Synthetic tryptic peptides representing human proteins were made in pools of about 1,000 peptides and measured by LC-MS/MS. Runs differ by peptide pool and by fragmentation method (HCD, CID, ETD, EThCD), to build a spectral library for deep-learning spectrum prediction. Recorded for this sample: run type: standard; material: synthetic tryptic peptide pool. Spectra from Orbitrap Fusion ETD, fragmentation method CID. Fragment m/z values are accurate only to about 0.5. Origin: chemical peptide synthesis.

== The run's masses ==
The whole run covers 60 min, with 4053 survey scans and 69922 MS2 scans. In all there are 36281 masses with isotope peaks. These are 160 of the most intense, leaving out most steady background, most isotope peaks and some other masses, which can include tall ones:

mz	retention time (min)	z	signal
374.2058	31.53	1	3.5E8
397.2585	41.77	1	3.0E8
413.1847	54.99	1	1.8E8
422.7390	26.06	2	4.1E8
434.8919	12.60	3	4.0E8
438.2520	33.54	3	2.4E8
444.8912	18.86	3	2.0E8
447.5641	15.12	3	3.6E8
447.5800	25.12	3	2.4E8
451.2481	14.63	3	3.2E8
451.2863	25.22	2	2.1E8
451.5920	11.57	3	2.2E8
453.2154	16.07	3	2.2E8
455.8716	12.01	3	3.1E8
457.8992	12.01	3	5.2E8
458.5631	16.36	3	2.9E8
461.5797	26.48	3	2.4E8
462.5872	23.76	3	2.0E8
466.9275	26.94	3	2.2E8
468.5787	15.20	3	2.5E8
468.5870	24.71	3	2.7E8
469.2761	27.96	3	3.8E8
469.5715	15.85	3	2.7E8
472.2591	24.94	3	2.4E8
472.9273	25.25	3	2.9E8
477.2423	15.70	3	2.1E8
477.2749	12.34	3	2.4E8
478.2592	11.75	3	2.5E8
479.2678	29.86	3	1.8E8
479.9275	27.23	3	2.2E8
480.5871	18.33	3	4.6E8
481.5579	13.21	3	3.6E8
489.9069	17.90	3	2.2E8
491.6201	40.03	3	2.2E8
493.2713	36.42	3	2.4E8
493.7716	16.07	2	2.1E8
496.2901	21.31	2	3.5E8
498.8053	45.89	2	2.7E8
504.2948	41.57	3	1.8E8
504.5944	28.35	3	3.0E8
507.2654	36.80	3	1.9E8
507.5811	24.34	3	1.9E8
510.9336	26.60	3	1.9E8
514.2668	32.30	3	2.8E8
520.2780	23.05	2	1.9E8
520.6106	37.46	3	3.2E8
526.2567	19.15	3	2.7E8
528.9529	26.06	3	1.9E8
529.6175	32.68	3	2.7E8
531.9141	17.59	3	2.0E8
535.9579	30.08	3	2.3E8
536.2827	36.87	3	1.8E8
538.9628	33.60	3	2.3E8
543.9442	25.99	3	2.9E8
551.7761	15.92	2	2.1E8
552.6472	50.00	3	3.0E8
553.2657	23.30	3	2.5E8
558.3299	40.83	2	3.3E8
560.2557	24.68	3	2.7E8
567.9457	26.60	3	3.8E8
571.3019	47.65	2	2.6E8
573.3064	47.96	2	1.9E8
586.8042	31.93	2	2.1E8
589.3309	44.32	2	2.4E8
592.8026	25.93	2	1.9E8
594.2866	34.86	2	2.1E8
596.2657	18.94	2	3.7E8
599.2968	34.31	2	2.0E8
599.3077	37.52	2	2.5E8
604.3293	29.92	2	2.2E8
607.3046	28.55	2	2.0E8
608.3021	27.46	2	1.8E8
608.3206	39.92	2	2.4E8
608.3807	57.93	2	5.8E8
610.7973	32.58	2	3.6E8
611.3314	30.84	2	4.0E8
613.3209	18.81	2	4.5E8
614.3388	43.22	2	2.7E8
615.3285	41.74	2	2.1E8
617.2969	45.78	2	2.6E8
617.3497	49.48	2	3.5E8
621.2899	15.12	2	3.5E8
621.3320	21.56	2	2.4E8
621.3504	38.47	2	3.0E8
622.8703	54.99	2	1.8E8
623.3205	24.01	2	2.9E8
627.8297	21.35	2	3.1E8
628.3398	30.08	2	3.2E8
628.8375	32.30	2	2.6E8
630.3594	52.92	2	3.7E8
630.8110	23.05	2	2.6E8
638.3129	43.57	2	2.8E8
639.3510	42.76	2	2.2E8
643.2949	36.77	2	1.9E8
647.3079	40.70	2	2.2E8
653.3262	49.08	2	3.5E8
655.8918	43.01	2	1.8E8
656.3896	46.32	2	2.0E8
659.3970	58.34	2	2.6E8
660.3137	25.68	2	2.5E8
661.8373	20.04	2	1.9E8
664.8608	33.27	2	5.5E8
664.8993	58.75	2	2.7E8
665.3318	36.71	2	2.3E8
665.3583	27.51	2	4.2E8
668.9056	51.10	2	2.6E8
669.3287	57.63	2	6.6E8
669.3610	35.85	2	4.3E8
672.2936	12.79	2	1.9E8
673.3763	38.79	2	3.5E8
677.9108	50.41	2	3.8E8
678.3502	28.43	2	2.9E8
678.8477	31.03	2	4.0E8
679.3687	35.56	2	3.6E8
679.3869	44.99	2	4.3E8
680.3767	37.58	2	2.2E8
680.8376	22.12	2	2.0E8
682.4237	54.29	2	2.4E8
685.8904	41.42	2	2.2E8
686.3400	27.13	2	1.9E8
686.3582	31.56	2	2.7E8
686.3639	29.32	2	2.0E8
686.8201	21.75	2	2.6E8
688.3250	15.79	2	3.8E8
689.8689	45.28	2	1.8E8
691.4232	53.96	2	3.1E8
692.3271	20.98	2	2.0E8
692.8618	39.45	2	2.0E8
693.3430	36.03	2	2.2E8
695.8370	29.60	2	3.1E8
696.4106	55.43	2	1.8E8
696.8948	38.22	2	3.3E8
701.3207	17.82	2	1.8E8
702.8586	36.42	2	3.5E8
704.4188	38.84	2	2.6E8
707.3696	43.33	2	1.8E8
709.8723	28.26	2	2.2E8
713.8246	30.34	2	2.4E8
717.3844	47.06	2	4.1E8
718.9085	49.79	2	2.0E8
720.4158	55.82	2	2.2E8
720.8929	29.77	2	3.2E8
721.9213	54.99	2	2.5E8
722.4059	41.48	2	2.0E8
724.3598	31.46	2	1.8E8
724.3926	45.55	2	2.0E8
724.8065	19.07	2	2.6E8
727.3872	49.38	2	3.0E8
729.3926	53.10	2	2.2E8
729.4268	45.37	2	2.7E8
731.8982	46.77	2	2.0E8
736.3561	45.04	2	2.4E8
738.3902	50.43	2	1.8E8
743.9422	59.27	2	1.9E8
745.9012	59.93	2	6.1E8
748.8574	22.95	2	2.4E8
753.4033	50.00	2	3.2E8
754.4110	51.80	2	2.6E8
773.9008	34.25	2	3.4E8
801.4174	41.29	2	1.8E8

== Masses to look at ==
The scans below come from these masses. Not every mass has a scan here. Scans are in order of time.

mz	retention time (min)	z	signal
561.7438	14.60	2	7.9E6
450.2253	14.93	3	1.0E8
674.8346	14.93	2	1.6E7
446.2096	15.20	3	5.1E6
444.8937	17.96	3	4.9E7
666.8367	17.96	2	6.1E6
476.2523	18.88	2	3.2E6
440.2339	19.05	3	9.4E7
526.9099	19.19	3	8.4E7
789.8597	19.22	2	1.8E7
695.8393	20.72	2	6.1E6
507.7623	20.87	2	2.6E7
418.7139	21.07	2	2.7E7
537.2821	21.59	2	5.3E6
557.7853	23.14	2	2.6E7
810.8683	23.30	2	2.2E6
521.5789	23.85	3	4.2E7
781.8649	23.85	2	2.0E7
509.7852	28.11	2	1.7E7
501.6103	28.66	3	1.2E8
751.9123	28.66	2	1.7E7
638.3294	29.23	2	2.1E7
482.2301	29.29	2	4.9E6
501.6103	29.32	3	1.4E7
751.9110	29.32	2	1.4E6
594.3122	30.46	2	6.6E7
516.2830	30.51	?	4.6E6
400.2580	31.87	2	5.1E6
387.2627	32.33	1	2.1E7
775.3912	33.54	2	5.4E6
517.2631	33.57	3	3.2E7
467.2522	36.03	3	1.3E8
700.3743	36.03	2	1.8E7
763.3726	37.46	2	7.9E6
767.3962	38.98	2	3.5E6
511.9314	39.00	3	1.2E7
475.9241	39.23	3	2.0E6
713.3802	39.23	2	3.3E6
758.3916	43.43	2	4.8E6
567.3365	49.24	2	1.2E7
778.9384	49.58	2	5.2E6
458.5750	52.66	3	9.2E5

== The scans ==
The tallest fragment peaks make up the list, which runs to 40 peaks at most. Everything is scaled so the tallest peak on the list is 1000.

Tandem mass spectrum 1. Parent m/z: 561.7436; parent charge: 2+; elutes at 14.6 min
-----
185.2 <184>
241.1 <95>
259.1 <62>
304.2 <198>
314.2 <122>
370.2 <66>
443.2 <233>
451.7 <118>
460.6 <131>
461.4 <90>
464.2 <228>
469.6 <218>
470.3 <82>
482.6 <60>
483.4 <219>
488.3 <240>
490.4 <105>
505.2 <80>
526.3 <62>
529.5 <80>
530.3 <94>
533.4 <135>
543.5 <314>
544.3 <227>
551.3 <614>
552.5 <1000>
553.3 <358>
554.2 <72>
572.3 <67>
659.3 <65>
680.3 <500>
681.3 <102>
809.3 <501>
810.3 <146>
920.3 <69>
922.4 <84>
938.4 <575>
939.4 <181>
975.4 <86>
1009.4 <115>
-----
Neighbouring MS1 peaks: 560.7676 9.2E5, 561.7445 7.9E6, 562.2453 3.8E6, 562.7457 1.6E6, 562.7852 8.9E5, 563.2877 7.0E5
What each peak is:
304.2: y2+ +RE
464.2: y3+ +C(+57.02)
551.3: y4+ +S
680.3: y5+ +E
809.3: y6+ +E
938.4: y7+ +E
469.6: y7++
1009.4: y8+ +A
505.2: y8++
185.2: b2+ +LA
314.2: b3+ +E
443.2: b4+ +E
572.3: b5+ +E
659.3: b6+ +S
975.4: b8+ +C(+57.02)R
488.3: b8++
920.3: y7-H2O+
552.5: parent-H2O++
681.3: y5+ iso1
810.3: y6+ iso1
939.4: y7+ iso1
Plausible peptides:
#1 LAEEESC(+57.02)RE, firm

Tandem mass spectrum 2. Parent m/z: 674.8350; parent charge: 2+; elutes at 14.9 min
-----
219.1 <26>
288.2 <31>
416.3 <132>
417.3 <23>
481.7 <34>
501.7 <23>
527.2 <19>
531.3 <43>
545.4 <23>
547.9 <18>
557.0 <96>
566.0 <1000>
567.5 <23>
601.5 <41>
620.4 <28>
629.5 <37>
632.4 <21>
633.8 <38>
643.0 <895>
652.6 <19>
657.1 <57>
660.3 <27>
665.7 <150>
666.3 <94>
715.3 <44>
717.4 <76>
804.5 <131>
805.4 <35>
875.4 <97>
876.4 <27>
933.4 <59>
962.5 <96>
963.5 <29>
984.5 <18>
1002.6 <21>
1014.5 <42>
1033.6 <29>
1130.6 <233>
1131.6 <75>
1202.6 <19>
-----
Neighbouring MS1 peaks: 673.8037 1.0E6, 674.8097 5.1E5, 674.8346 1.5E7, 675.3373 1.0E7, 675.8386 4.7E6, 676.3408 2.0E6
What each peak is:
416.3: y3+ +LRK
531.3: y4+ +D
660.3: y5+ +E
717.4: y6+ +G
804.5: y7+ +S
875.4: y8+ +A
962.5: y9+ +S
1033.6: y10+ +A
1130.6: y11+ +P
566.0: y11++
601.5: y12++ +A
219.1: b2+ +M(+15.99)A
545.4: b6+
632.4: b7+ +S
933.4: b10+ +GED
1202.6: b12+ +LR
557.0: y11-H2O++
527.2: b6-H2O+
288.2: a3+
665.7: parent-H2O++
417.3: y3+ iso1
805.4: y7+ iso1
876.4: y8+ iso1
963.5: y9+ iso1
1131.6: y11+ iso1
Plausible peptides:
#1 M(+15.99)APASASGEDLRK, firm

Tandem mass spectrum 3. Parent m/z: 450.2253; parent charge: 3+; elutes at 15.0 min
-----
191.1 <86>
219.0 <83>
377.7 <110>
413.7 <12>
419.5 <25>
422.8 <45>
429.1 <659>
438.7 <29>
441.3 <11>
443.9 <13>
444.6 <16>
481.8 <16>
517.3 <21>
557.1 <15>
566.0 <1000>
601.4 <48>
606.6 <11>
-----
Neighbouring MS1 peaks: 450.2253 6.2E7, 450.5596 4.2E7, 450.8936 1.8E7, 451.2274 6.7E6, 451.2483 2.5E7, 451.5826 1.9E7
Same neutral mass as scan 2, at another charge and at about the same time. Recurring here: scan 2's b2+, y11++ and y12++.
What each peak is:
438.7: y8++
517.3: y10++ +AS
566.0: y11++ +P
377.7: y11+++
601.4: y12++ +A
219.0: b2+ +M(+15.99)A
191.1: a2+
Plausible peptides:
#1 M(+15.99)APASASGEDLRK, good

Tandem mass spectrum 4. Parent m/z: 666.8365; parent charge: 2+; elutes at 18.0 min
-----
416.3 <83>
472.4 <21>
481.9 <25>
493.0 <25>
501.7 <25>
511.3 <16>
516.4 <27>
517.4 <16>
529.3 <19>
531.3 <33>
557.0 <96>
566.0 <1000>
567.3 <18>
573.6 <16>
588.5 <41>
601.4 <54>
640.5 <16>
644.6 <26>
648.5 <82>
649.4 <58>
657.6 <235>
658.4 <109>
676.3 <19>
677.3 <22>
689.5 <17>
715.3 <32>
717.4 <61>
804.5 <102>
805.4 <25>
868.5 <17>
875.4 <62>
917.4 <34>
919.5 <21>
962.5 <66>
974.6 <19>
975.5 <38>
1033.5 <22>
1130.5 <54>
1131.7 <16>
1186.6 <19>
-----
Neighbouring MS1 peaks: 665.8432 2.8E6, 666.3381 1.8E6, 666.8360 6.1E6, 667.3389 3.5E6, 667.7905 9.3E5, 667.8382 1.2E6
Compared with scan 2, the neutral mass is about 16.00 Da lighter. Recurring here: scan 2's y6+, y7+, y8+, y9+, y10+, y11+, y11++ and y12++. Shifted by that mass: that scan's b6+ to 529.3, b10+ to 917.4, b12+ to 1186.6.
What each peak is:
416.3: y3+ +LRK
531.3: y4+ +D
717.4: y6+ +GE
804.5: y7+ +S
875.4: y8+ +A
962.5: y9+ +S
481.9: y9++
1033.5: y10+ +A
1130.5: y11+ +P
566.0: y11++
601.4: y12++ +A
529.3: b6+
917.4: b10+
1186.6: b12+ +LR
557.0: y11-H2O++
657.6: parent-H2O++
805.4: y7+ iso1
1131.7: y11+ iso1
Plausible peptides:
#1 MAPASASGEDLRK, firm

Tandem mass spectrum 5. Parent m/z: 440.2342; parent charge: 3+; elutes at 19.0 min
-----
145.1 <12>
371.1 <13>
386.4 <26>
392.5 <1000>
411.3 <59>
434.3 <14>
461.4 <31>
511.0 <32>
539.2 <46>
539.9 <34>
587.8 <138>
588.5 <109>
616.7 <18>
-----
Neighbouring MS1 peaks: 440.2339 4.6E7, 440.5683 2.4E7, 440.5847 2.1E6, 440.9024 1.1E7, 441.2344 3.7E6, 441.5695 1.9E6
What each peak is:
461.4: y8++
511.0: y9++ +V
539.2: y10++ +G
587.8: y11++ +P
392.5: y11+++
411.3: y12+++ +G
145.1: b2+ +SG
Plausible peptides:
#1 SGPGVM(+15.99)LSKSPSR, good

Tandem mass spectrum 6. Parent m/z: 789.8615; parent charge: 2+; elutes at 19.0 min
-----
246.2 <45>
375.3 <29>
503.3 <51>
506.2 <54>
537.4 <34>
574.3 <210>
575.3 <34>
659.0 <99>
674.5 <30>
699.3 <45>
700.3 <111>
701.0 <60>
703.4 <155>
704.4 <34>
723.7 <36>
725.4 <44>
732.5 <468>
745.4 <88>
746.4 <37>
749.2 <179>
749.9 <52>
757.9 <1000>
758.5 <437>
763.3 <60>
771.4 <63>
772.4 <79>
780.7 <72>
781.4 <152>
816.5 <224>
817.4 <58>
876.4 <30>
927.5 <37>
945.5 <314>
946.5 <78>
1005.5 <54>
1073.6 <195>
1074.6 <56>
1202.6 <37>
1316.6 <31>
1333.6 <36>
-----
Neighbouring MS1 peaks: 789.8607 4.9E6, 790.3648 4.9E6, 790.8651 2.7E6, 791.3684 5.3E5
What each peak is:
246.2: y2+ +AR
375.3: y3+ +E
503.3: y4+ +Q
574.3: y5+ +A
703.4: y6+ +E
816.5: y7+ +L
945.5: y8+ +E
1073.6: y9+ +K
537.4: y9++
1202.6: y10+ +E
659.0: y11++ +N
732.5: y12++ +M(+15.99)
506.2: b4+
763.3: b6+ +KE
876.4: b7+ +L
1005.5: b8+ +E
1333.6: b11+ +AQE
927.5: y8-H2O+
745.4: b6-H2O+
575.3: y5+ iso1
704.4: y6+ iso1
817.4: y7+ iso1
946.5: y8+ iso1
1074.6: y9+ iso1
Plausible peptides:
#1 DM(+15.99)NEKELEAQEAR, firm

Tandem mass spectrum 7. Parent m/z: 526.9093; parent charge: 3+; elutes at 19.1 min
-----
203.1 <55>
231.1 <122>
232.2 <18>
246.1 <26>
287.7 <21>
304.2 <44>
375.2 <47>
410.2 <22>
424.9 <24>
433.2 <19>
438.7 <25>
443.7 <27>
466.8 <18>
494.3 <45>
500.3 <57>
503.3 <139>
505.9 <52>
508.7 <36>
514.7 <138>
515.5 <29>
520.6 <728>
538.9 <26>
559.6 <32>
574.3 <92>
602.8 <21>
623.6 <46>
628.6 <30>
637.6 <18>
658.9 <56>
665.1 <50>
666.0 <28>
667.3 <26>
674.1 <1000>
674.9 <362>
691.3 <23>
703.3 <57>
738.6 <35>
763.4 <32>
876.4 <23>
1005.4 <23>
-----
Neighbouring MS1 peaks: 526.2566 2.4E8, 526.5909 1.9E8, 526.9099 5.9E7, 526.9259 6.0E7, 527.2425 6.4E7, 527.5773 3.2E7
The same neutral mass as scan 6, at another charge and at about the same time. Shared peaks include that scan's b6+, b7+, b8+, y2+, y3+, y4+, y5+ and y6+.
What each peak is:
246.1: y2+ +AR
375.2: y3+ +E
503.3: y4+ +Q
574.3: y5+ +A
287.7: y5++
703.3: y6+ +E
763.4: b6+
876.4: b7+ +L
438.7: b7++
1005.4: b8+ +E
538.9: b9++ +A
602.8: b10++ +Q
667.3: b11++ +E
494.3: b8-H2O++
Plausible peptides:
#1 DM(+15.99)NEKELEAQEAR, firm

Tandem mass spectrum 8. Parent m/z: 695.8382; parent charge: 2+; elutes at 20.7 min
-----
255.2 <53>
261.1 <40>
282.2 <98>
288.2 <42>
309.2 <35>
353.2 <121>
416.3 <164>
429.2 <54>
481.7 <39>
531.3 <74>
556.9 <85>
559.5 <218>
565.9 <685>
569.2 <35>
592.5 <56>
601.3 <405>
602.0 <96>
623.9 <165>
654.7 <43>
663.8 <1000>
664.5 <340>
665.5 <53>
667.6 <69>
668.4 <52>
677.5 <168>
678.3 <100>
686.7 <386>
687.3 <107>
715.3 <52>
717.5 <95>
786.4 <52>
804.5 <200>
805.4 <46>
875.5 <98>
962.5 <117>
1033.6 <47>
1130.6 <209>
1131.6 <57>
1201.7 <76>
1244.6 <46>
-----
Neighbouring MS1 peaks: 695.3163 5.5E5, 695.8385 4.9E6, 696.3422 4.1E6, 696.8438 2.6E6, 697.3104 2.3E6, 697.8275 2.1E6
Against scan 2, this peptide measures about 42.01 Da heavier. Shared peaks include that scan's y6+, y7+, y8+, y9+, y10+, y11+, y11++ and y12++. Moved by the same mass: that scan's b2+ to 261.1, b12+ to 1244.6.
What each peak is:
416.3: y3+ +LRK
531.3: y4+ +D
717.5: y6+ +GE
804.5: y7+ +S
875.5: y8+ +A
962.5: y9+ +S
481.7: y9++
1033.6: y10+ +A
1130.6: y11+ +P
565.9: y11++
1201.7: y12+ +A
601.3: y12++
261.1: b2+ +(+42.01)-M(+15.99)A
429.2: b4+ +PA
1244.6: b12+
786.4: y7-H2O+
556.9: y11-H2O++
592.5: y12-H2O++
569.2: b6-H2O+
686.7: parent-H2O++
805.4: y7+ iso1
1131.6: y11+ iso1
Plausible peptides:
#1 (+42.01)-M(+15.99)APASASGEDLRK, firm

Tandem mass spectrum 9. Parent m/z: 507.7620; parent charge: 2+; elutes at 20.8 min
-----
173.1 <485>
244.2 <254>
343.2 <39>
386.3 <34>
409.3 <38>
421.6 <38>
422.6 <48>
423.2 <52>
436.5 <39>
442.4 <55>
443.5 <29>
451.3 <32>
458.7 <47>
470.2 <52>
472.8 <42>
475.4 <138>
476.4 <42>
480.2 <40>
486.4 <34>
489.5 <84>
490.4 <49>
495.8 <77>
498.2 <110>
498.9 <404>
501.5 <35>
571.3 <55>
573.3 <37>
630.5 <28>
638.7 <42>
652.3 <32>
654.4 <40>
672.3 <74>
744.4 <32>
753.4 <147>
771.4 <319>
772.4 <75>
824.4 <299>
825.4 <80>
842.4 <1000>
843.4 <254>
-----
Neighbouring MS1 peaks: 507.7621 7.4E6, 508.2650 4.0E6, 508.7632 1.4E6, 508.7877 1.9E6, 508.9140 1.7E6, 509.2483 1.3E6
What each peak is:
173.1: y2+ +PG
244.2: y3+ +A
343.2: y4+ +V
442.4: y5+ +V
571.3: y6+ +E
573.3: b5+
672.3: b6+ +V
771.4: b7+ +V
842.4: b8+ +A
654.4: b6-H2O+
753.4: b7-H2O+
824.4: b8-H2O+
498.9: parent-H2O++
772.4: b7+ iso1
843.4: b8+ iso1
Plausible peptides:
#1 EKADEVVAPG, firm

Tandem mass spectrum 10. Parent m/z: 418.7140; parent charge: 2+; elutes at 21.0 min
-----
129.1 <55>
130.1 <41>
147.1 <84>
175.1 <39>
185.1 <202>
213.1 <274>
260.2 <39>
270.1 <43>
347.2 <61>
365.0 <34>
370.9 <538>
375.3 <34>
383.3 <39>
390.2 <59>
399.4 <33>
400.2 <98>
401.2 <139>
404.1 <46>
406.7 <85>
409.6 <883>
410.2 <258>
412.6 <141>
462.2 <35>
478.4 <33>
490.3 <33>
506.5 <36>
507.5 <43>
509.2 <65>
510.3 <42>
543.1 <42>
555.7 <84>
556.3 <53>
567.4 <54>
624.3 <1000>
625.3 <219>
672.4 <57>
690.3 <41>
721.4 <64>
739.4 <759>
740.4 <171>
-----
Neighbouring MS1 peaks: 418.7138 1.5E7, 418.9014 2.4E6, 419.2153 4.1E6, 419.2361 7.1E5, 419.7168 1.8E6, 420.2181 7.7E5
What each peak is:
147.1: y1+ +K
260.2: y2+ +L
347.2: y3+ +S
567.4: y5+ +GY
624.3: y6+ +G
739.4: y7+ +D
213.1: b2+ +PD
270.1: b3+ +G
490.3: b5+ +GY
690.3: b7+ +SL
129.1: y1-H2O+
721.4: y7-H2O+
672.4: b7-H2O+
185.1: a2+
462.2: a5+
409.6: parent-H2O++
625.3: y6+ iso1
740.4: y7+ iso1
Plausible peptides:
#1 PDGGYSLK, firm

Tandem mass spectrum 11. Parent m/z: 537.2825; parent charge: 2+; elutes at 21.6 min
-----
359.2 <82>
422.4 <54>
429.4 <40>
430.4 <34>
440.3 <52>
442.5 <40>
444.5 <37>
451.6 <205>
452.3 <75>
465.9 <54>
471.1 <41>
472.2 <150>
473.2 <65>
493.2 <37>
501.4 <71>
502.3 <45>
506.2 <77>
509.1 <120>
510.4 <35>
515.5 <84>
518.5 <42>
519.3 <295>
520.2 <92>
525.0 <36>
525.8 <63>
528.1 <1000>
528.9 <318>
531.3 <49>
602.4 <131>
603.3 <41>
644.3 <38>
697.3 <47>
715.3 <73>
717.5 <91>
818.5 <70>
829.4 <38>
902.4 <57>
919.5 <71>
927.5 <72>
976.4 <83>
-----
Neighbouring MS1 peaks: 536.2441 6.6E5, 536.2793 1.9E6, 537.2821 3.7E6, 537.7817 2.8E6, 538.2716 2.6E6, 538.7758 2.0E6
What each peak is:
359.2: y3+ +LVK
602.4: y5+ +QD
717.5: y6+ +D
818.5: y7+ +T
919.5: y8+ +T
976.4: y9+ +G
472.2: b5+
715.3: b7+ +QD
927.5: b9+ +LV
902.4: y8-NH3+
697.3: b7-H2O+
528.1: parent-H2O++
473.2: b5+ iso1
603.3: y5+ iso1
Plausible peptides:
#1 PGTTDQDLVK, firm

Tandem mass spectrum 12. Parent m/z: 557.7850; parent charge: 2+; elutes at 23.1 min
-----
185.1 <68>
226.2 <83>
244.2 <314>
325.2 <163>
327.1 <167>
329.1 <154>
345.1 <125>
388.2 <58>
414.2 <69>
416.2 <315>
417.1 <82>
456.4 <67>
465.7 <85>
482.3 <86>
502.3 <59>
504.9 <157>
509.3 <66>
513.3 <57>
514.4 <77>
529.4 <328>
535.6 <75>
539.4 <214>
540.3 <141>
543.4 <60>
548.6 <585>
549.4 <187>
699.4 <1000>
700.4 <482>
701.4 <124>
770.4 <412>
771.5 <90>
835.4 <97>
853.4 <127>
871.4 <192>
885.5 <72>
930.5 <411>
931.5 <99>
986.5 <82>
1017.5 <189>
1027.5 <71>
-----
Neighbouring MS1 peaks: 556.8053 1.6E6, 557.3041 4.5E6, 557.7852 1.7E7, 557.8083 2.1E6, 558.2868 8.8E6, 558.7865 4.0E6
What each peak is:
244.2: y2+ +PK
699.4: y7+
770.4: y8+ +A
930.5: y9+ +C(+57.02)
465.7: y9++
1017.5: y10+ +S
509.3: y10++
185.1: b2+ +PS
345.1: b3+ +C(+57.02)
416.2: b4+ +A
513.3: b5+ +P
871.4: b9+
226.2: y2-H2O+
327.1: b3-H2O+
853.4: b9-H2O+
388.2: a4+
548.6: parent-H2O++
417.1: b4+ iso1
700.4: y7+ iso1
771.5: y8+ iso1
931.5: y9+ iso1
Plausible peptides:
#1 PSC(+57.02)APSASIPK, firm

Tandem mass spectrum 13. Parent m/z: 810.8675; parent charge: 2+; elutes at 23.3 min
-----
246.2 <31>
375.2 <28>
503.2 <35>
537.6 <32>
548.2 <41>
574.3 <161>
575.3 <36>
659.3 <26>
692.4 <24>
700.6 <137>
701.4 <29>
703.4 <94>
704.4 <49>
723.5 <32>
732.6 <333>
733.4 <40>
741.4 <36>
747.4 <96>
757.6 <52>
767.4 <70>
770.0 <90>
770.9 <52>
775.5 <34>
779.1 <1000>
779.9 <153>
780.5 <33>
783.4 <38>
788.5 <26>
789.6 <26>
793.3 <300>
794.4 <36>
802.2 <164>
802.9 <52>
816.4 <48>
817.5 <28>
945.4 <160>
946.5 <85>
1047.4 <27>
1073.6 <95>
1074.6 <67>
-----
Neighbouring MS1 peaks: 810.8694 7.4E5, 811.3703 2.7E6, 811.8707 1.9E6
Compared with scan 6, the neutral mass is about 42.01 Da heavier. Shared peaks include scan 6's y3+, y4+, y5+, y6+, y7+, y8+, y9+ and y12++. Moved by the same mass: that scan's b4+ to 548.2, b8+ to 1047.4.
What each peak is:
246.2: y2+ +AR
375.2: y3+ +E
503.2: y4+ +Q
574.3: y5+ +A
703.4: y6+ +E
816.4: y7+ +L
945.4: y8+ +E
1073.6: y9+ +K
732.6: y12++ +M(+15.99)NE
548.2: b4+
1047.4: b8+
659.3: b5-NH3+
802.2: parent-H2O++
575.3: y5+ iso1
704.4: y6+ iso1
817.5: y7+ iso1
946.5: y8+ iso1
1074.6: y9+ iso1
Plausible peptides:
#1 (+42.01)-DM(+15.99)NEKELEAQEAR, good

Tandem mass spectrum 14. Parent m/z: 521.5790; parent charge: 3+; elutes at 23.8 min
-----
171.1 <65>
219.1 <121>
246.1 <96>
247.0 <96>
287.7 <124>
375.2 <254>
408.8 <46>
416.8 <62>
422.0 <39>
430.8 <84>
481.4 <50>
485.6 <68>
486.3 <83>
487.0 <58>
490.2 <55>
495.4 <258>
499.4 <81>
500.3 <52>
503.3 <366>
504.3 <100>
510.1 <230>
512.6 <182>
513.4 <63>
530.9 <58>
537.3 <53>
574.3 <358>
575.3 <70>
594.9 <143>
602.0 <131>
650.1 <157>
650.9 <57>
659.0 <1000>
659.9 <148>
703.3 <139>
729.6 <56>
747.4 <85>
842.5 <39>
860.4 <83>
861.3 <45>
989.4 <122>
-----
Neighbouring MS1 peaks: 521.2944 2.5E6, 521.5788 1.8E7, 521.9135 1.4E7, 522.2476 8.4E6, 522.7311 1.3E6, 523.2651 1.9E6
Relative to scan 7, this peptide measures about 15.99 Da lighter. Recurring here: that scan's y2+, y3+, y4+, y5+, y5++ and y6+. Shifted by that mass, divided by the ion's charge: scan 7's b6+ to 747.4, b7+ to 860.4, b7++ to 430.8, b8+ to 989.4, b9++ to 530.9.
What each peak is:
246.1: y2+ +AR
375.2: y3+ +E
503.3: y4+ +Q
574.3: y5+ +A
287.7: y5++
703.3: y6+ +E
408.8: y7++ +L
537.3: y9++ +KE
602.0: y10++ +E
659.0: y11++ +N
490.2: b4+
747.4: b6+ +KE
860.4: b7+ +L
430.8: b7++
989.4: b8+ +E
495.4: b8++
530.9: b9++ +A
594.9: b10++ +Q
219.1: a2+
486.3: y4-NH3+ or b8-H2O++
504.3: y4+ iso1
575.3: y5+ iso1
861.3: b7+ iso1
Plausible peptides:
#1 DMNEKELEAQEAR, firm

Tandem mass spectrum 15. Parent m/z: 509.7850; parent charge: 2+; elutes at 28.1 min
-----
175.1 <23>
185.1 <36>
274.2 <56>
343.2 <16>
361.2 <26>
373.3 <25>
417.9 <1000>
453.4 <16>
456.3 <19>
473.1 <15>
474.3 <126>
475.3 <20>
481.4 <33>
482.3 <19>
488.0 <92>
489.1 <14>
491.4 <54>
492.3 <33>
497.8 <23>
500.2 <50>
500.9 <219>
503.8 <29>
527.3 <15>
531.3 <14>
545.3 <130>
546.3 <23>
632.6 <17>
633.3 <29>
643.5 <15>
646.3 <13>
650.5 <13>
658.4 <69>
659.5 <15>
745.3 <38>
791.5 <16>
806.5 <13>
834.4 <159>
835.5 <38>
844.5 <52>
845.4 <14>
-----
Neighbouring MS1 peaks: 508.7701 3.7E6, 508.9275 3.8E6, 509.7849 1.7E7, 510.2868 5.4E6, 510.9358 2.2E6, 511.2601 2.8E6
What each peak is:
274.2: y2+ +VR
373.3: y3+ +V
474.3: y4+ +T
545.3: y5+ +A
658.4: y6+ +L
361.2: b4+
646.3: b7+ +LAT
745.3: b8+ +V
500.9: parent-H2O++
475.3: y4+ iso1
546.3: y5+ iso1
659.5: y6+ iso1
Plausible peptides:
#1 SSGELATVVR, firm

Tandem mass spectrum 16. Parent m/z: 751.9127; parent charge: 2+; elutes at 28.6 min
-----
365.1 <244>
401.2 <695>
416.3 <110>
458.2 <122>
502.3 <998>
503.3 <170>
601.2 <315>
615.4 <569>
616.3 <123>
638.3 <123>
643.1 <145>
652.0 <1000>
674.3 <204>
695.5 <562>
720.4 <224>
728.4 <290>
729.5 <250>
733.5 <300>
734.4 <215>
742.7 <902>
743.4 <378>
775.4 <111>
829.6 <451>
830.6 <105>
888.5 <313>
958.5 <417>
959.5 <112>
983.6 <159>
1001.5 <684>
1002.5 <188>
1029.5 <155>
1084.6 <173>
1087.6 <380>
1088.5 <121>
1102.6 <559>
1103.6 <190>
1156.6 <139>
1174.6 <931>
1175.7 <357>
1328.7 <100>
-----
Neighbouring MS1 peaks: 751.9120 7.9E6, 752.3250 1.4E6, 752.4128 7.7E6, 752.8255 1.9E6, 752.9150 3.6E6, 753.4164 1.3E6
What each peak is:
401.2: y3+ +PER
502.3: y4+ +T
615.4: y5+ +L
728.4: y6+ +L
829.6: y7+ +T
958.5: y8+ +E
1087.6: y9+ +E
1174.6: y10+ +S
652.0: y11++ +K
695.5: y12++ +S
416.3: b4+
674.3: b6+ +EE
775.4: b7+ +T
888.5: b8+ +L
1001.5: b9+ +L
1102.6: b10+ +T
1328.7: b12+ +PE
1156.6: y10-H2O+
983.6: b9-H2O+
1084.6: b10-H2O+
742.7: parent-H2O++
503.3: y4+ iso1
616.3: y5+ iso1
830.6: y7+ iso1
959.5: y8+ iso1
1002.5: b9+ iso1
1088.5: y9+ iso1
1103.6: b10+ iso1
1175.7: y10+ iso1
Plausible peptides:
#1 ISKSEETLLTPER, firm

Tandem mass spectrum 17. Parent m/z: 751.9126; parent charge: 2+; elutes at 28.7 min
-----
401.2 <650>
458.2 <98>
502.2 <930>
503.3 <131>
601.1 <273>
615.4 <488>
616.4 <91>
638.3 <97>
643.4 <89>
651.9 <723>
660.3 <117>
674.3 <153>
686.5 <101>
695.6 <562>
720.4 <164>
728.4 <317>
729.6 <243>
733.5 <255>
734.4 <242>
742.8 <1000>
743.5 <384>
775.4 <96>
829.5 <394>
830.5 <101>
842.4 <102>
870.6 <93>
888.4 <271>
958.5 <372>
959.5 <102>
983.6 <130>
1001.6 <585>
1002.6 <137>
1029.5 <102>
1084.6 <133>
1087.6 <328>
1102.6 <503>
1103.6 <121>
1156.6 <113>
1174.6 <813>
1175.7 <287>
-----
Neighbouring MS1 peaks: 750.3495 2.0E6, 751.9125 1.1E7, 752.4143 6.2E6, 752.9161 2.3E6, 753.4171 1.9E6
Same precursor as scan 16 and at about the same time. Shared peaks include scan 16's y5+, y6+, y7+, y8+, y9+, y10+, y11++ and y12++.
What each peak is:
401.2: y3+ +PER
502.2: y4+ +T
615.4: y5+ +L
728.4: y6+ +L
829.5: y7+ +T
958.5: y8+ +E
1087.6: y9+ +E
1174.6: y10+ +S
651.9: y11++ +K
695.6: y12++ +S
674.3: b6+
775.4: b7+ +T
888.4: b8+ +L
1001.6: b9+ +L
1102.6: b10+ +T
1156.6: y10-H2O+
686.5: y12-H2O++
870.6: b8-H2O+
983.6: b9-H2O+
1084.6: b10-H2O+
742.8: parent-H2O++
503.3: y4+ iso1
616.4: y5+ iso1
830.5: y7+ iso1
959.5: y8+ iso1
1002.6: b9+ iso1
1103.6: b10+ iso1
1175.7: y10+ iso1
Plausible peptides:
#1 ISKSEETLLTPER, firm

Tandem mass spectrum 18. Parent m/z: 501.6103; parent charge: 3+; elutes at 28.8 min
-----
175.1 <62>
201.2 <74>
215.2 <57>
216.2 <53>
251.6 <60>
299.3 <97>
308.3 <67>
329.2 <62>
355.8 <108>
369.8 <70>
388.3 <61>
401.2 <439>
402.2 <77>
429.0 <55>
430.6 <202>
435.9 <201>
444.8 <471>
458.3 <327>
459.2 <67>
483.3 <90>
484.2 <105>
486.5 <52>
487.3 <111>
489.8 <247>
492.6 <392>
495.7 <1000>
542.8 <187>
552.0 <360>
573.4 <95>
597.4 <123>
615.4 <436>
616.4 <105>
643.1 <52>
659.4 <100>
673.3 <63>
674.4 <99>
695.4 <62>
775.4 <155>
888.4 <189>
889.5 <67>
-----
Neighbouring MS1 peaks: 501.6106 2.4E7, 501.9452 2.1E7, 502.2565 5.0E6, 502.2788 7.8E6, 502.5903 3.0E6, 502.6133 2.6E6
Same neutral mass as scan 17, in a different charge state and at about the same time. The peaks in common include that scan's b6+, b7+, b8+, y3+, y5+ and y12++.
What each peak is:
175.1: y1+ +R
401.2: y3+ +PE
251.6: y4++ +T
615.4: y5+ +L
308.3: y5++
695.4: y12++
329.2: b3+ +ISK
674.4: b6+ +SEE
775.4: b7+ +T
888.4: b8+ +L
444.8: b8++
552.0: b10++ +LT
484.2: y4-H2O+
597.4: y5-H2O+
355.8: y6-H2O++
435.9: b8-H2O++
492.6: b9-H2O++
542.8: b10-H2O++
495.7: parent-H2O+++
402.2: y3+ iso1
616.4: y5+ iso1
889.5: b8+ iso1
Plausible peptides:
#1 ISKSEETLLTPER, firm

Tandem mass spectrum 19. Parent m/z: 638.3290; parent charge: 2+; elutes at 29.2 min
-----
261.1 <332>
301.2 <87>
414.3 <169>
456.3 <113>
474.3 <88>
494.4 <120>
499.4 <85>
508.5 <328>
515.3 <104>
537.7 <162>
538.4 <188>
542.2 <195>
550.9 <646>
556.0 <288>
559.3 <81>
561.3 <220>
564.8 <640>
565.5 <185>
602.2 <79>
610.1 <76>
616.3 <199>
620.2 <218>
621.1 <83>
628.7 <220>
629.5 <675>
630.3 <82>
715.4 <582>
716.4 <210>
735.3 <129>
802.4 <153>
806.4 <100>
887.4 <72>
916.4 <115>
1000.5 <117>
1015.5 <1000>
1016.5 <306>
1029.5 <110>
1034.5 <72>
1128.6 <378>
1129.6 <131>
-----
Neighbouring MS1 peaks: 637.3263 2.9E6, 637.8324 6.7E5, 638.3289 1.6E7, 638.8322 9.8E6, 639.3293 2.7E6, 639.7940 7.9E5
What each peak is:
261.1: y2+ +IE
474.3: y4+ +NV
561.3: y5+ +S
1034.5: y10+
616.3: b6+
715.4: b7+ +V
802.4: b8+ +S
916.4: b9+ +N
1015.5: b10+ +V
508.5: b10++
1128.6: b11+ +I
564.8: b11++
456.3: y4-H2O+
629.5: parent-H2O++
716.4: b7+ iso1
1016.5: b10+ iso1
1129.6: b11+ iso1
Plausible peptides:
#1 LKDSGDVSNVIE, firm

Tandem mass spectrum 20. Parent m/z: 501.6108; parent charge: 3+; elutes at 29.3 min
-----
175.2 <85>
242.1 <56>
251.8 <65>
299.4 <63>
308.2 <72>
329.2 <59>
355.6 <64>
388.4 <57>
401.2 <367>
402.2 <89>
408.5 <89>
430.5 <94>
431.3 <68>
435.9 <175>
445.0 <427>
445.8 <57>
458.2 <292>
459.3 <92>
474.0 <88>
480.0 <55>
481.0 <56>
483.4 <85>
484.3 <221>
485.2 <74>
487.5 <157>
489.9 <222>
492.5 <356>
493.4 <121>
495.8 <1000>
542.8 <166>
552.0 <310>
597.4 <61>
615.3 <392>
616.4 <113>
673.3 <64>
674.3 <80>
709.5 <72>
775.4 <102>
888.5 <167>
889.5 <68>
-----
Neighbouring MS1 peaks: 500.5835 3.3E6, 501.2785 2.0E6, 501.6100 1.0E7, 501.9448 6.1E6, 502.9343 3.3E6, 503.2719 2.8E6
The same neutral mass as scan 17, at another charge. Shared peaks include that scan's b6+, b7+, b8+, y3+ and y5+.
What each peak is:
175.2: y1+ +R
401.2: y3+ +PE
251.8: y4++ +T
615.3: y5+ +L
308.2: y5++
480.0: y8++ +ETL
329.2: b3+ +ISK
674.3: b6+ +SEE
775.4: b7+ +T
888.5: b8+ +L
445.0: b8++
552.0: b10++ +LT
484.3: y4-H2O+
597.4: y5-H2O+
435.9: b8-H2O++
492.5: b9-H2O++
542.8: b10-H2O++
495.8: parent-H2O+++
402.2: y3+ iso1
485.2: y4-H2O+ iso1
616.4: y5+ iso1
889.5: b8+ iso1
Plausible peptides:
#1 ISKSEETLLTPER, firm

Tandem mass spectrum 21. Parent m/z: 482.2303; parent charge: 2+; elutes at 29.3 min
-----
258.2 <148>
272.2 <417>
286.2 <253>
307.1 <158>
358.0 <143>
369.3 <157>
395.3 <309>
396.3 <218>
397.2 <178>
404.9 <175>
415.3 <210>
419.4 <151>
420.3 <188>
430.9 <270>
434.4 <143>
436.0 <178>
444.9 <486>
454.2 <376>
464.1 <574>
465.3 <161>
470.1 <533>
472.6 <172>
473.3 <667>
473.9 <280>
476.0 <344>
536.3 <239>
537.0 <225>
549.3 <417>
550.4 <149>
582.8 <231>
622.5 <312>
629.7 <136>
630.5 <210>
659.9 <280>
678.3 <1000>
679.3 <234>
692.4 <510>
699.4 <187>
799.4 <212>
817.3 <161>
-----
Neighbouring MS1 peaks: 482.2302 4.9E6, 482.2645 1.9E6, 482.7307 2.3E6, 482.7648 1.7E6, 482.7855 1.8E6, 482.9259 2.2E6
What each peak is:
307.1: y2+ +C(+57.02)K
420.3: y3+ +L
549.3: y4+ +E
678.3: y5+ +E
286.2: b3+ +DGL
415.3: b4+ +E
817.3: b7+ +ELC(+57.02)
799.4: b7-H2O+
258.2: a3+
473.3: parent-H2O++
550.4: y4+ iso1
679.3: y5+ iso1
Plausible peptides:
#1 DGLEELC(+57.02)K, firm

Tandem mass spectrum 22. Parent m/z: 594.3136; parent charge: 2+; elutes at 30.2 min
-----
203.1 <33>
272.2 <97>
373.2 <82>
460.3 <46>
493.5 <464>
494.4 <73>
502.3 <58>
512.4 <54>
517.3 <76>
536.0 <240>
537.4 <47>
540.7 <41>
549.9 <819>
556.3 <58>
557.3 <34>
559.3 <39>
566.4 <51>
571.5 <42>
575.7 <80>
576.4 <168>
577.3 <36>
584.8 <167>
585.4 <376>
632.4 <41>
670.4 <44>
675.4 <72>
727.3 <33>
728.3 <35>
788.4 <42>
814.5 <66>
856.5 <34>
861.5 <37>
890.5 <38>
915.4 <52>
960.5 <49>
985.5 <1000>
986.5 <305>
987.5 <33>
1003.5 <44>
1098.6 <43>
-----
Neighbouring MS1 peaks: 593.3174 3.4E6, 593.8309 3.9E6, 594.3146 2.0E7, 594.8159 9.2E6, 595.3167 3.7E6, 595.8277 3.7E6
What each peak is:
203.1: y2+ +IA
460.3: y4+ +KE
632.4: y6+ +GD
890.5: y8+ +EE
1003.5: y9+ +I
502.3: y9++
556.3: b5+
728.3: b7+ +GD
856.5: b8+ +K
985.5: b9+ +E
493.5: b9++ or y9-H2O++
549.9: b10++ or y10-H2O++
585.4: parent-H2O++
986.5: b9+ iso1
Plausible peptides:
#1 AIIEEGDKEIA, firm

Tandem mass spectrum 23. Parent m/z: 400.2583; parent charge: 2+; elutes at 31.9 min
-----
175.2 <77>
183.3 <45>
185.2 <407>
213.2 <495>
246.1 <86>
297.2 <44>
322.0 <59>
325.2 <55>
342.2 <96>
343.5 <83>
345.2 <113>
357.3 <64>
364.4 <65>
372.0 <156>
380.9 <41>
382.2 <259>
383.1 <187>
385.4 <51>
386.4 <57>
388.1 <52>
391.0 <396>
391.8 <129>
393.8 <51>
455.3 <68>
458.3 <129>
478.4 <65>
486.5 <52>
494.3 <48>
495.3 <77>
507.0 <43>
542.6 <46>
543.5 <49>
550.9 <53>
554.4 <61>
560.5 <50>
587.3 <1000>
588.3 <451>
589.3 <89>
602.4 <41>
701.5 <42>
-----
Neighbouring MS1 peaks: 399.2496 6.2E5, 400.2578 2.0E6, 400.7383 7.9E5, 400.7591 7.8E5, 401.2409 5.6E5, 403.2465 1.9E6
What each peak is:
175.2: y1+ +R
246.1: y2+ +A
345.2: y3+ +V
458.3: y4+ +L
587.3: y5+ +E
213.2: b2+ +LV
342.2: b3+ +E
455.3: b4+ +L
554.4: b5+ +V
185.2: a2+
391.0: parent-H2O++
588.3: y5+ iso1
Plausible peptides:
#1 LVELVAR, firm

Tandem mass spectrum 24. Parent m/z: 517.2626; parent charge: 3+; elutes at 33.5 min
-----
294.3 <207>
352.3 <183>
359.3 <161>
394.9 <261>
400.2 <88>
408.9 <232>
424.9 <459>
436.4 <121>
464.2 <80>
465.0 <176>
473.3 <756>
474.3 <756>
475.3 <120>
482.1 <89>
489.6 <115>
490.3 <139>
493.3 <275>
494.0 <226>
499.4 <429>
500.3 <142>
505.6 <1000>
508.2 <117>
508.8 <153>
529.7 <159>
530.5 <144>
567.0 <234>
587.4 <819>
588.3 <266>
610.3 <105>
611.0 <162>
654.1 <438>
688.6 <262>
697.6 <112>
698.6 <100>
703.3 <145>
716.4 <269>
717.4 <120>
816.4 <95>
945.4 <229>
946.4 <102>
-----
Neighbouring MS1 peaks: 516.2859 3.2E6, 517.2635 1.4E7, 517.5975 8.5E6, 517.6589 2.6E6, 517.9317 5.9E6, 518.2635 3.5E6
What each peak is:
359.3: y3+ +ALR
587.4: y5+ +LD
294.3: y5++
716.4: y6+ +E
493.3: y8++ +RL
567.0: y9++ +M(+15.99)
610.3: y10++ +S
654.1: y11++ +S
436.4: y11+++
482.1: b8++
688.6: b12++
400.2: b4-H2O+
703.3: b6-H2O+
352.3: b6-H2O++
816.4: b7-H2O+
408.9: b7-H2O++
945.4: b8-H2O+
473.3: b8-H2O++
588.3: y5+ iso1
717.4: y6+ iso1
946.4: b8-H2O+ iso1
Plausible peptides:
#1 ENSSM(+15.99)RLELDALR, firm

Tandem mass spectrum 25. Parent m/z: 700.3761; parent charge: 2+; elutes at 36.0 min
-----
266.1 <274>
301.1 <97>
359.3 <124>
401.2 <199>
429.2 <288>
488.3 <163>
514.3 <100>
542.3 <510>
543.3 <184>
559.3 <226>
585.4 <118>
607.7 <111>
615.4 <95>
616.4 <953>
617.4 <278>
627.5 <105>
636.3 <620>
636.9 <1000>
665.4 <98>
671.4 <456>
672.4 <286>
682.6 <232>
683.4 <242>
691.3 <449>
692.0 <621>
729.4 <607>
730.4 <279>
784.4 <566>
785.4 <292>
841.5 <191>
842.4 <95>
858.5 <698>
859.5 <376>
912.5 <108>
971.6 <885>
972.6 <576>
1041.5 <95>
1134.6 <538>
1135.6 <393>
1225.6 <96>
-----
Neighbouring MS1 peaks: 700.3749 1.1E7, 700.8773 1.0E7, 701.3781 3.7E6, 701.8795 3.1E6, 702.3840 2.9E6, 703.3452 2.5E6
What each peak is:
359.3: y3+ +IAR
488.3: y4+ +E
559.3: y5+ +A
616.4: y6+ +G
729.4: y7+ +L
858.5: y8+ +E
971.6: y9+ +L
1134.6: y10+ +Y
636.3: y11++ +H
266.1: b3+ +AGH
429.2: b4+ +Y
542.3: b5+ +L
671.4: b6+ +E
784.4: b7+ +L
841.5: b8+ +G
912.5: b9+ +A
1041.5: b10+ +E
1225.6: b12+ +IA
627.5: y11-H2O++
401.2: a4+
514.3: a5+
691.3: parent-H2O++
543.3: b5+ iso1
617.4: y6+ iso1
730.4: y7+ iso1
785.4: b7+ iso1
842.4: b8+ iso1
859.5: y8+ iso1
972.6: y9+ iso1
1135.6: y10+ iso1
Plausible peptides:
#1 AGHYLELGAEIAR, firm

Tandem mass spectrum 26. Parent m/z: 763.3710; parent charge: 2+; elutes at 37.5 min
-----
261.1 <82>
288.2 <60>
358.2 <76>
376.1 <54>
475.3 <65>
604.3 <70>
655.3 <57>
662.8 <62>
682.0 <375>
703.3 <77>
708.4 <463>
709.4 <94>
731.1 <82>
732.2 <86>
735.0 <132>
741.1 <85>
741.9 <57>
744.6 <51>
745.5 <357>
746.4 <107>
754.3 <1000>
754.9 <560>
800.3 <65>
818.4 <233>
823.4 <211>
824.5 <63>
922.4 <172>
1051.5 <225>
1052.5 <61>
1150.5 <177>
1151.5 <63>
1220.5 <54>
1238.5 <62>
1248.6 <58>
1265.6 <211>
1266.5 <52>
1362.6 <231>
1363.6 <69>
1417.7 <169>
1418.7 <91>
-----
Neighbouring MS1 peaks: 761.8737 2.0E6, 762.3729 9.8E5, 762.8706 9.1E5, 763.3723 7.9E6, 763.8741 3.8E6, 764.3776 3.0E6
What each peak is:
288.2: y2+ +LR
708.4: y6+
823.4: y7+ +D
922.4: y8+ +V
1051.5: y9+ +E
1150.5: y10+ +V
1265.6: y11+ +D
1362.6: y12+ +P
682.0: y12++
261.1: b2+ +(+26.02)-HP
376.1: b3+ +D
475.3: b4+ +V
604.3: b5+ +E
703.3: b6+ +V
818.4: b7+ +D
1238.5: b11+
1248.6: y11-NH3+
358.2: b3-H2O+
800.3: b7-H2O+
1220.5: b11-H2O+
754.3: parent-H2O++
709.4: y6+ iso1
824.5: y7+ iso1
1052.5: y9+ iso1
1151.5: y10+ iso1
1266.5: y11+ iso1
1363.6: y12+ iso1
Plausible peptides:
#1 (+26.02)-HPDVEVDGFSELR, fair

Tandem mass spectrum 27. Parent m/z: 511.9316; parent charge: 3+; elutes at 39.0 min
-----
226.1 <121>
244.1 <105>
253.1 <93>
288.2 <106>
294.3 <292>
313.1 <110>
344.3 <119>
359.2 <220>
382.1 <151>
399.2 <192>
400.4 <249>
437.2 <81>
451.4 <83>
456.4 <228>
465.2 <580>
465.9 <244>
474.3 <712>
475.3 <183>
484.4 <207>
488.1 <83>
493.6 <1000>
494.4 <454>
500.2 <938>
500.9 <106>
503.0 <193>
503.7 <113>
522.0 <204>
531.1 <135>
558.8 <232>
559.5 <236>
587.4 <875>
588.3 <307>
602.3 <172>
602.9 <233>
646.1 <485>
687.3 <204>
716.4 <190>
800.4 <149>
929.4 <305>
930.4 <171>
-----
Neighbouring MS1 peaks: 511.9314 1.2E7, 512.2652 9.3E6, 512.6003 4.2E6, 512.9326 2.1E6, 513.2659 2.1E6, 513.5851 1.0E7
Compared with scan 24, this peptide measures about 15.99 Da lighter. Recurring here: scan 24's y3+, y5+, y5++, y6+ and y8++. Moved by the same mass, divided by the ion's charge: that scan's y9++ to 558.8, y10++ to 602.3, y11++ to 646.1.
What each peak is:
288.2: y2+ +LR
359.2: y3+ +A
474.3: y4+ +D
587.4: y5+ +L
294.3: y5++
716.4: y6+ +E
493.6: y8++ +RL
558.8: y9++ +M
602.3: y10++ +S
646.1: y11++ +S
244.1: b2+ +EN
226.1: b2-H2O+
313.1: b3-H2O+
687.3: b6-H2O+
344.3: b6-H2O++
800.4: b7-H2O+
929.4: b8-H2O+
465.2: b8-H2O++
522.0: b9-H2O++
531.1: b5-H2O+ or b9++
475.3: y4+ iso1
930.4: b8-H2O+ iso1
Plausible peptides:
#1 ENSSMRLELDALR, firm

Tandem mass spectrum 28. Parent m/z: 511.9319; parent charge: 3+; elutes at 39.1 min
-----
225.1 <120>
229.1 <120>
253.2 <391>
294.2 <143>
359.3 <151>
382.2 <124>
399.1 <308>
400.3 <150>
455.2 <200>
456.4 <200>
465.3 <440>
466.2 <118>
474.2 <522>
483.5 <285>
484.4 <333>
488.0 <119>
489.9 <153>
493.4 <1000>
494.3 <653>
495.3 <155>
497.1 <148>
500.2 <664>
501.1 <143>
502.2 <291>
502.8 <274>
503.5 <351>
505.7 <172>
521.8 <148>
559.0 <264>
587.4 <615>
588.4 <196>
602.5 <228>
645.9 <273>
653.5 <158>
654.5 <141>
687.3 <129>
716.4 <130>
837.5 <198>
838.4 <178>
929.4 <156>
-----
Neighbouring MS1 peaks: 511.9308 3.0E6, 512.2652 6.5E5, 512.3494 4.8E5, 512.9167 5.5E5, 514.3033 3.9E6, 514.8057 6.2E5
The same precursor as scan 27 and at about the same time. The peaks in common include that scan's y4+, y5+, y5++, y6+, y8++, y9++, y10++ and y11++.
What each peak is:
359.3: y3+ +ALR
474.2: y4+ +D
587.4: y5+ +L
294.2: y5++
716.4: y6+ +E
493.4: y8++ +RL
559.0: y9++ +M
602.5: y10++ +S
645.9: y11++ +S
687.3: b6-H2O+
929.4: b8-H2O+
465.3: b8-H2O++
521.8: b9-H2O++
Plausible peptides:
#1 ENSSMRLELDALR, firm

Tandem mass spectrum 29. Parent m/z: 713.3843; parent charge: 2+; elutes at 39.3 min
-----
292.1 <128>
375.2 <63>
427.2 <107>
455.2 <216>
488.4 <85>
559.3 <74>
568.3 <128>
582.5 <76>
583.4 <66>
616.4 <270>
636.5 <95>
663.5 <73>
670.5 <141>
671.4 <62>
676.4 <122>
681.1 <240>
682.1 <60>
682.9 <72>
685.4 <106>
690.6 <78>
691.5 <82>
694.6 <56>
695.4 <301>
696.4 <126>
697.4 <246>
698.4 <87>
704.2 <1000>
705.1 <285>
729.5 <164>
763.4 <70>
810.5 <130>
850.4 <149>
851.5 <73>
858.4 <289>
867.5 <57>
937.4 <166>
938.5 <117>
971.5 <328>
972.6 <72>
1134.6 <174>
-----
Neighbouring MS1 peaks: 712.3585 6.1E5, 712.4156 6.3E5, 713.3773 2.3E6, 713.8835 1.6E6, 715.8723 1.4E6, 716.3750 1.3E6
Compared with scan 25, the neutral mass is about 26.02 Da heavier. The peaks in common include scan 25's y4+, y5+, y6+, y7+, y8+, y9+, y10+ and y11++. Shifted by that mass: scan 25's b3+ to 292.1, b4+ to 455.2, b5+ to 568.3, b6+ to 697.4, b7+ to 810.5.
What each peak is:
488.4: y4+
559.3: y5+ +A
616.4: y6+ +G
729.5: y7+ +L
858.4: y8+ +E
971.5: y9+ +L
1134.6: y10+ +Y
636.5: y11++ +H
292.1: b3+ +(+26.02)-AGH
455.2: b4+ +Y
568.3: b5+ +L
697.4: b6+ +E
810.5: b7+ +L
867.5: b8+ +G
427.2: a4+
704.2: parent-H2O++
698.4: b6+ iso1
972.6: y9+ iso1
Plausible peptides:
#1 (+26.02)-AGHYLELGAEIAR, good

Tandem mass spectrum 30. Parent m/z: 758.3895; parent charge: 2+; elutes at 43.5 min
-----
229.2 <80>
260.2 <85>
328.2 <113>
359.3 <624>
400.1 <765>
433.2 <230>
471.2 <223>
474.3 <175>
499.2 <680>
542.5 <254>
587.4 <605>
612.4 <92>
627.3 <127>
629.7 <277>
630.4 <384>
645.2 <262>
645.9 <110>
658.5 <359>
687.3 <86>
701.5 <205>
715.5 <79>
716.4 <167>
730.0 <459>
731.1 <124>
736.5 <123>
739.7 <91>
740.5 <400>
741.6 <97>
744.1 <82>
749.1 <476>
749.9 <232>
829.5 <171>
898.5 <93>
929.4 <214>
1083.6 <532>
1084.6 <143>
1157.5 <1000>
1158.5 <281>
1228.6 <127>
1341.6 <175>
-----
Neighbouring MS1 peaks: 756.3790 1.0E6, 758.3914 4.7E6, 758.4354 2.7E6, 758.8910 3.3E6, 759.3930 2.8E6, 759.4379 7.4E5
Compared with scan 27, the neutral mass is about 18.01 Da lighter. Shared peaks include that scan's y3+, y4+, y5+, y6+ and y11++.
What each peak is:
359.3: y3+ +ALR
474.3: y4+ +D
587.4: y5+ +L
716.4: y6+ +E
829.5: y7+ +L
645.9: y11++
400.1: b4+
687.3: b6+ +MR
929.4: b8+ +LE
1157.5: b10+ +LD
1228.6: b11+ +A
1341.6: b12+ +L
749.1: parent-H2O++
1158.5: b10+ iso1
Plausible peptides:
#1 E(-18.01)NSSMRLELDALR, fair
#2 ENS(-18.01)SMRLELDALR, speculative
#3 ENSS(-18.01)MRLELDALR, speculative

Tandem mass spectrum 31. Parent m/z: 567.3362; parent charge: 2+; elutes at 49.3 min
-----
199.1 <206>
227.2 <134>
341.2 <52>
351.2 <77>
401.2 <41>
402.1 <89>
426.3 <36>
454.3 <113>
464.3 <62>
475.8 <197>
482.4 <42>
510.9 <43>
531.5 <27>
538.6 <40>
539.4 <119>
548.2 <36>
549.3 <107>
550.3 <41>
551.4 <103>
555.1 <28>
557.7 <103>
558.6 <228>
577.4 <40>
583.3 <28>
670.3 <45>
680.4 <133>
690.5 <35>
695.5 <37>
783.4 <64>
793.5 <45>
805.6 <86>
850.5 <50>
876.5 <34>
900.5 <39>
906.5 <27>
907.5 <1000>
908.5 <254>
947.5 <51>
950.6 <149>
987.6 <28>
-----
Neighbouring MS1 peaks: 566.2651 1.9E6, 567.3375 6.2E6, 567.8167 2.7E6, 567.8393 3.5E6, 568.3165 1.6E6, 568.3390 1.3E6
What each peak is:
551.4: y5+
680.4: y6+ +E
793.5: y7+ +L
850.5: y8+ +G
907.5: y9+ +G
510.9: y10++ +I
227.2: b2+ +LI
341.2: b4+ +GG
454.3: b5+ +L
583.3: b6+ +E
900.5: b9+ +GFL
987.6: b10+ +S
199.1: a2+
558.6: parent-H2O++
908.5: y9+ iso1
Plausible peptides:
#1 LIGGLEGFLSK, firm

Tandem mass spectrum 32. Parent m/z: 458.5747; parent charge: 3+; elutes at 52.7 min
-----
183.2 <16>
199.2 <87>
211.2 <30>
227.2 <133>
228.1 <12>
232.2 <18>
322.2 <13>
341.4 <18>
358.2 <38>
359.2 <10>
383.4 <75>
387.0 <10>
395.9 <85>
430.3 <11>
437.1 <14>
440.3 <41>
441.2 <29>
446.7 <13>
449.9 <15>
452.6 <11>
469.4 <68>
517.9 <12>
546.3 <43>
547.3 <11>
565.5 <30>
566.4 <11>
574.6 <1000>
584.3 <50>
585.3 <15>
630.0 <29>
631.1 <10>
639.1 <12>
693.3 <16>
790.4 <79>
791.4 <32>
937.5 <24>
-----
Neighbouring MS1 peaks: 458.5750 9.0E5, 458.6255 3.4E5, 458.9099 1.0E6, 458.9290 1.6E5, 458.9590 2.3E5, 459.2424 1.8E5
What each peak is:
546.3: y4+
693.3: y5+ +F
790.4: y6+ +P
395.9: y6++
937.5: y7+ +F
469.4: y7++
574.6: y9++ +PL
383.4: y9+++
227.2: b2+ +PE
584.3: b5+ +PLF
565.5: y9-H2O++
630.0: y10-H2O++
199.2: a2+
547.3: y4+ iso1
585.3: b5+ iso1
791.4: y6+ iso1
Plausible peptides:
#1 PEPLFPFSHFR, firm

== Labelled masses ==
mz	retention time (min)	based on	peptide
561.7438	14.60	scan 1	LAEEESC(+57.02)RE
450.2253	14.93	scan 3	M(+15.99)APASASGEDLRK
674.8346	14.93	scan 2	M(+15.99)APASASGEDLRK
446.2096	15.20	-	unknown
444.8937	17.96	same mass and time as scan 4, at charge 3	MAPASASGEDLRK
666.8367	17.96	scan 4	MAPASASGEDLRK
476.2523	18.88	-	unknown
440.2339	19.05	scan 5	SGPGVM(+15.99)LSKSPSR
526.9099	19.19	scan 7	DM(+15.99)NEKELEAQEAR
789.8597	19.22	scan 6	DM(+15.99)NEKELEAQEAR
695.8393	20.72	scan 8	(+42.01)-M(+15.99)APASASGEDLRK
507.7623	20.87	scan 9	EKADEVVAPG
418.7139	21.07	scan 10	PDGGYSLK
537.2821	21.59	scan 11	PGTTDQDLVK
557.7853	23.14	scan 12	PSC(+57.02)APSASIPK
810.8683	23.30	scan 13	(+42.01)-DM(+15.99)NEKELEAQEAR
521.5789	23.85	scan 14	DMNEKELEAQEAR
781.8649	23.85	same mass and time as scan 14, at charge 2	DMNEKELEAQEAR
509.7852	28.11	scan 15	SSGELATVVR
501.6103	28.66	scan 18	ISKSEETLLTPER
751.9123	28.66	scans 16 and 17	ISKSEETLLTPER
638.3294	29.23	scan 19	LKDSGDVSNVIE
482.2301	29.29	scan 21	DGLEELC(+57.02)K
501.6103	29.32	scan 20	ISKSEETLLTPER
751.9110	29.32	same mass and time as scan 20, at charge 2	ISKSEETLLTPER
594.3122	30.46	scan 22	AIIEEGDKEIA
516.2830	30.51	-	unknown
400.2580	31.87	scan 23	LVELVAR
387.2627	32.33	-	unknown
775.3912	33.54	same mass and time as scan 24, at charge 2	ENSSM(+15.99)RLELDALR
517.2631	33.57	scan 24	ENSSM(+15.99)RLELDALR
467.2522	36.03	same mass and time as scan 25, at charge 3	AGHYLELGAEIAR
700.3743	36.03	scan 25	AGHYLELGAEIAR
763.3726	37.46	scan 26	(+26.02)-HPDVEVDGFSELR (uncertain)
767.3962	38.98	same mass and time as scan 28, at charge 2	ENSSMRLELDALR
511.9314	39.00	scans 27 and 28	ENSSMRLELDALR
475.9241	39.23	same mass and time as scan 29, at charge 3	(+26.02)-AGHYLELGAEIAR
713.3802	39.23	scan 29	(+26.02)-AGHYLELGAEIAR
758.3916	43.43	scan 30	E(-18.01)NSSMRLELDALR (site uncertain)
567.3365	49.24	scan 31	LIGGLEGFLSK
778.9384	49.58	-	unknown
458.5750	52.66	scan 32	PEPLFPFSHFR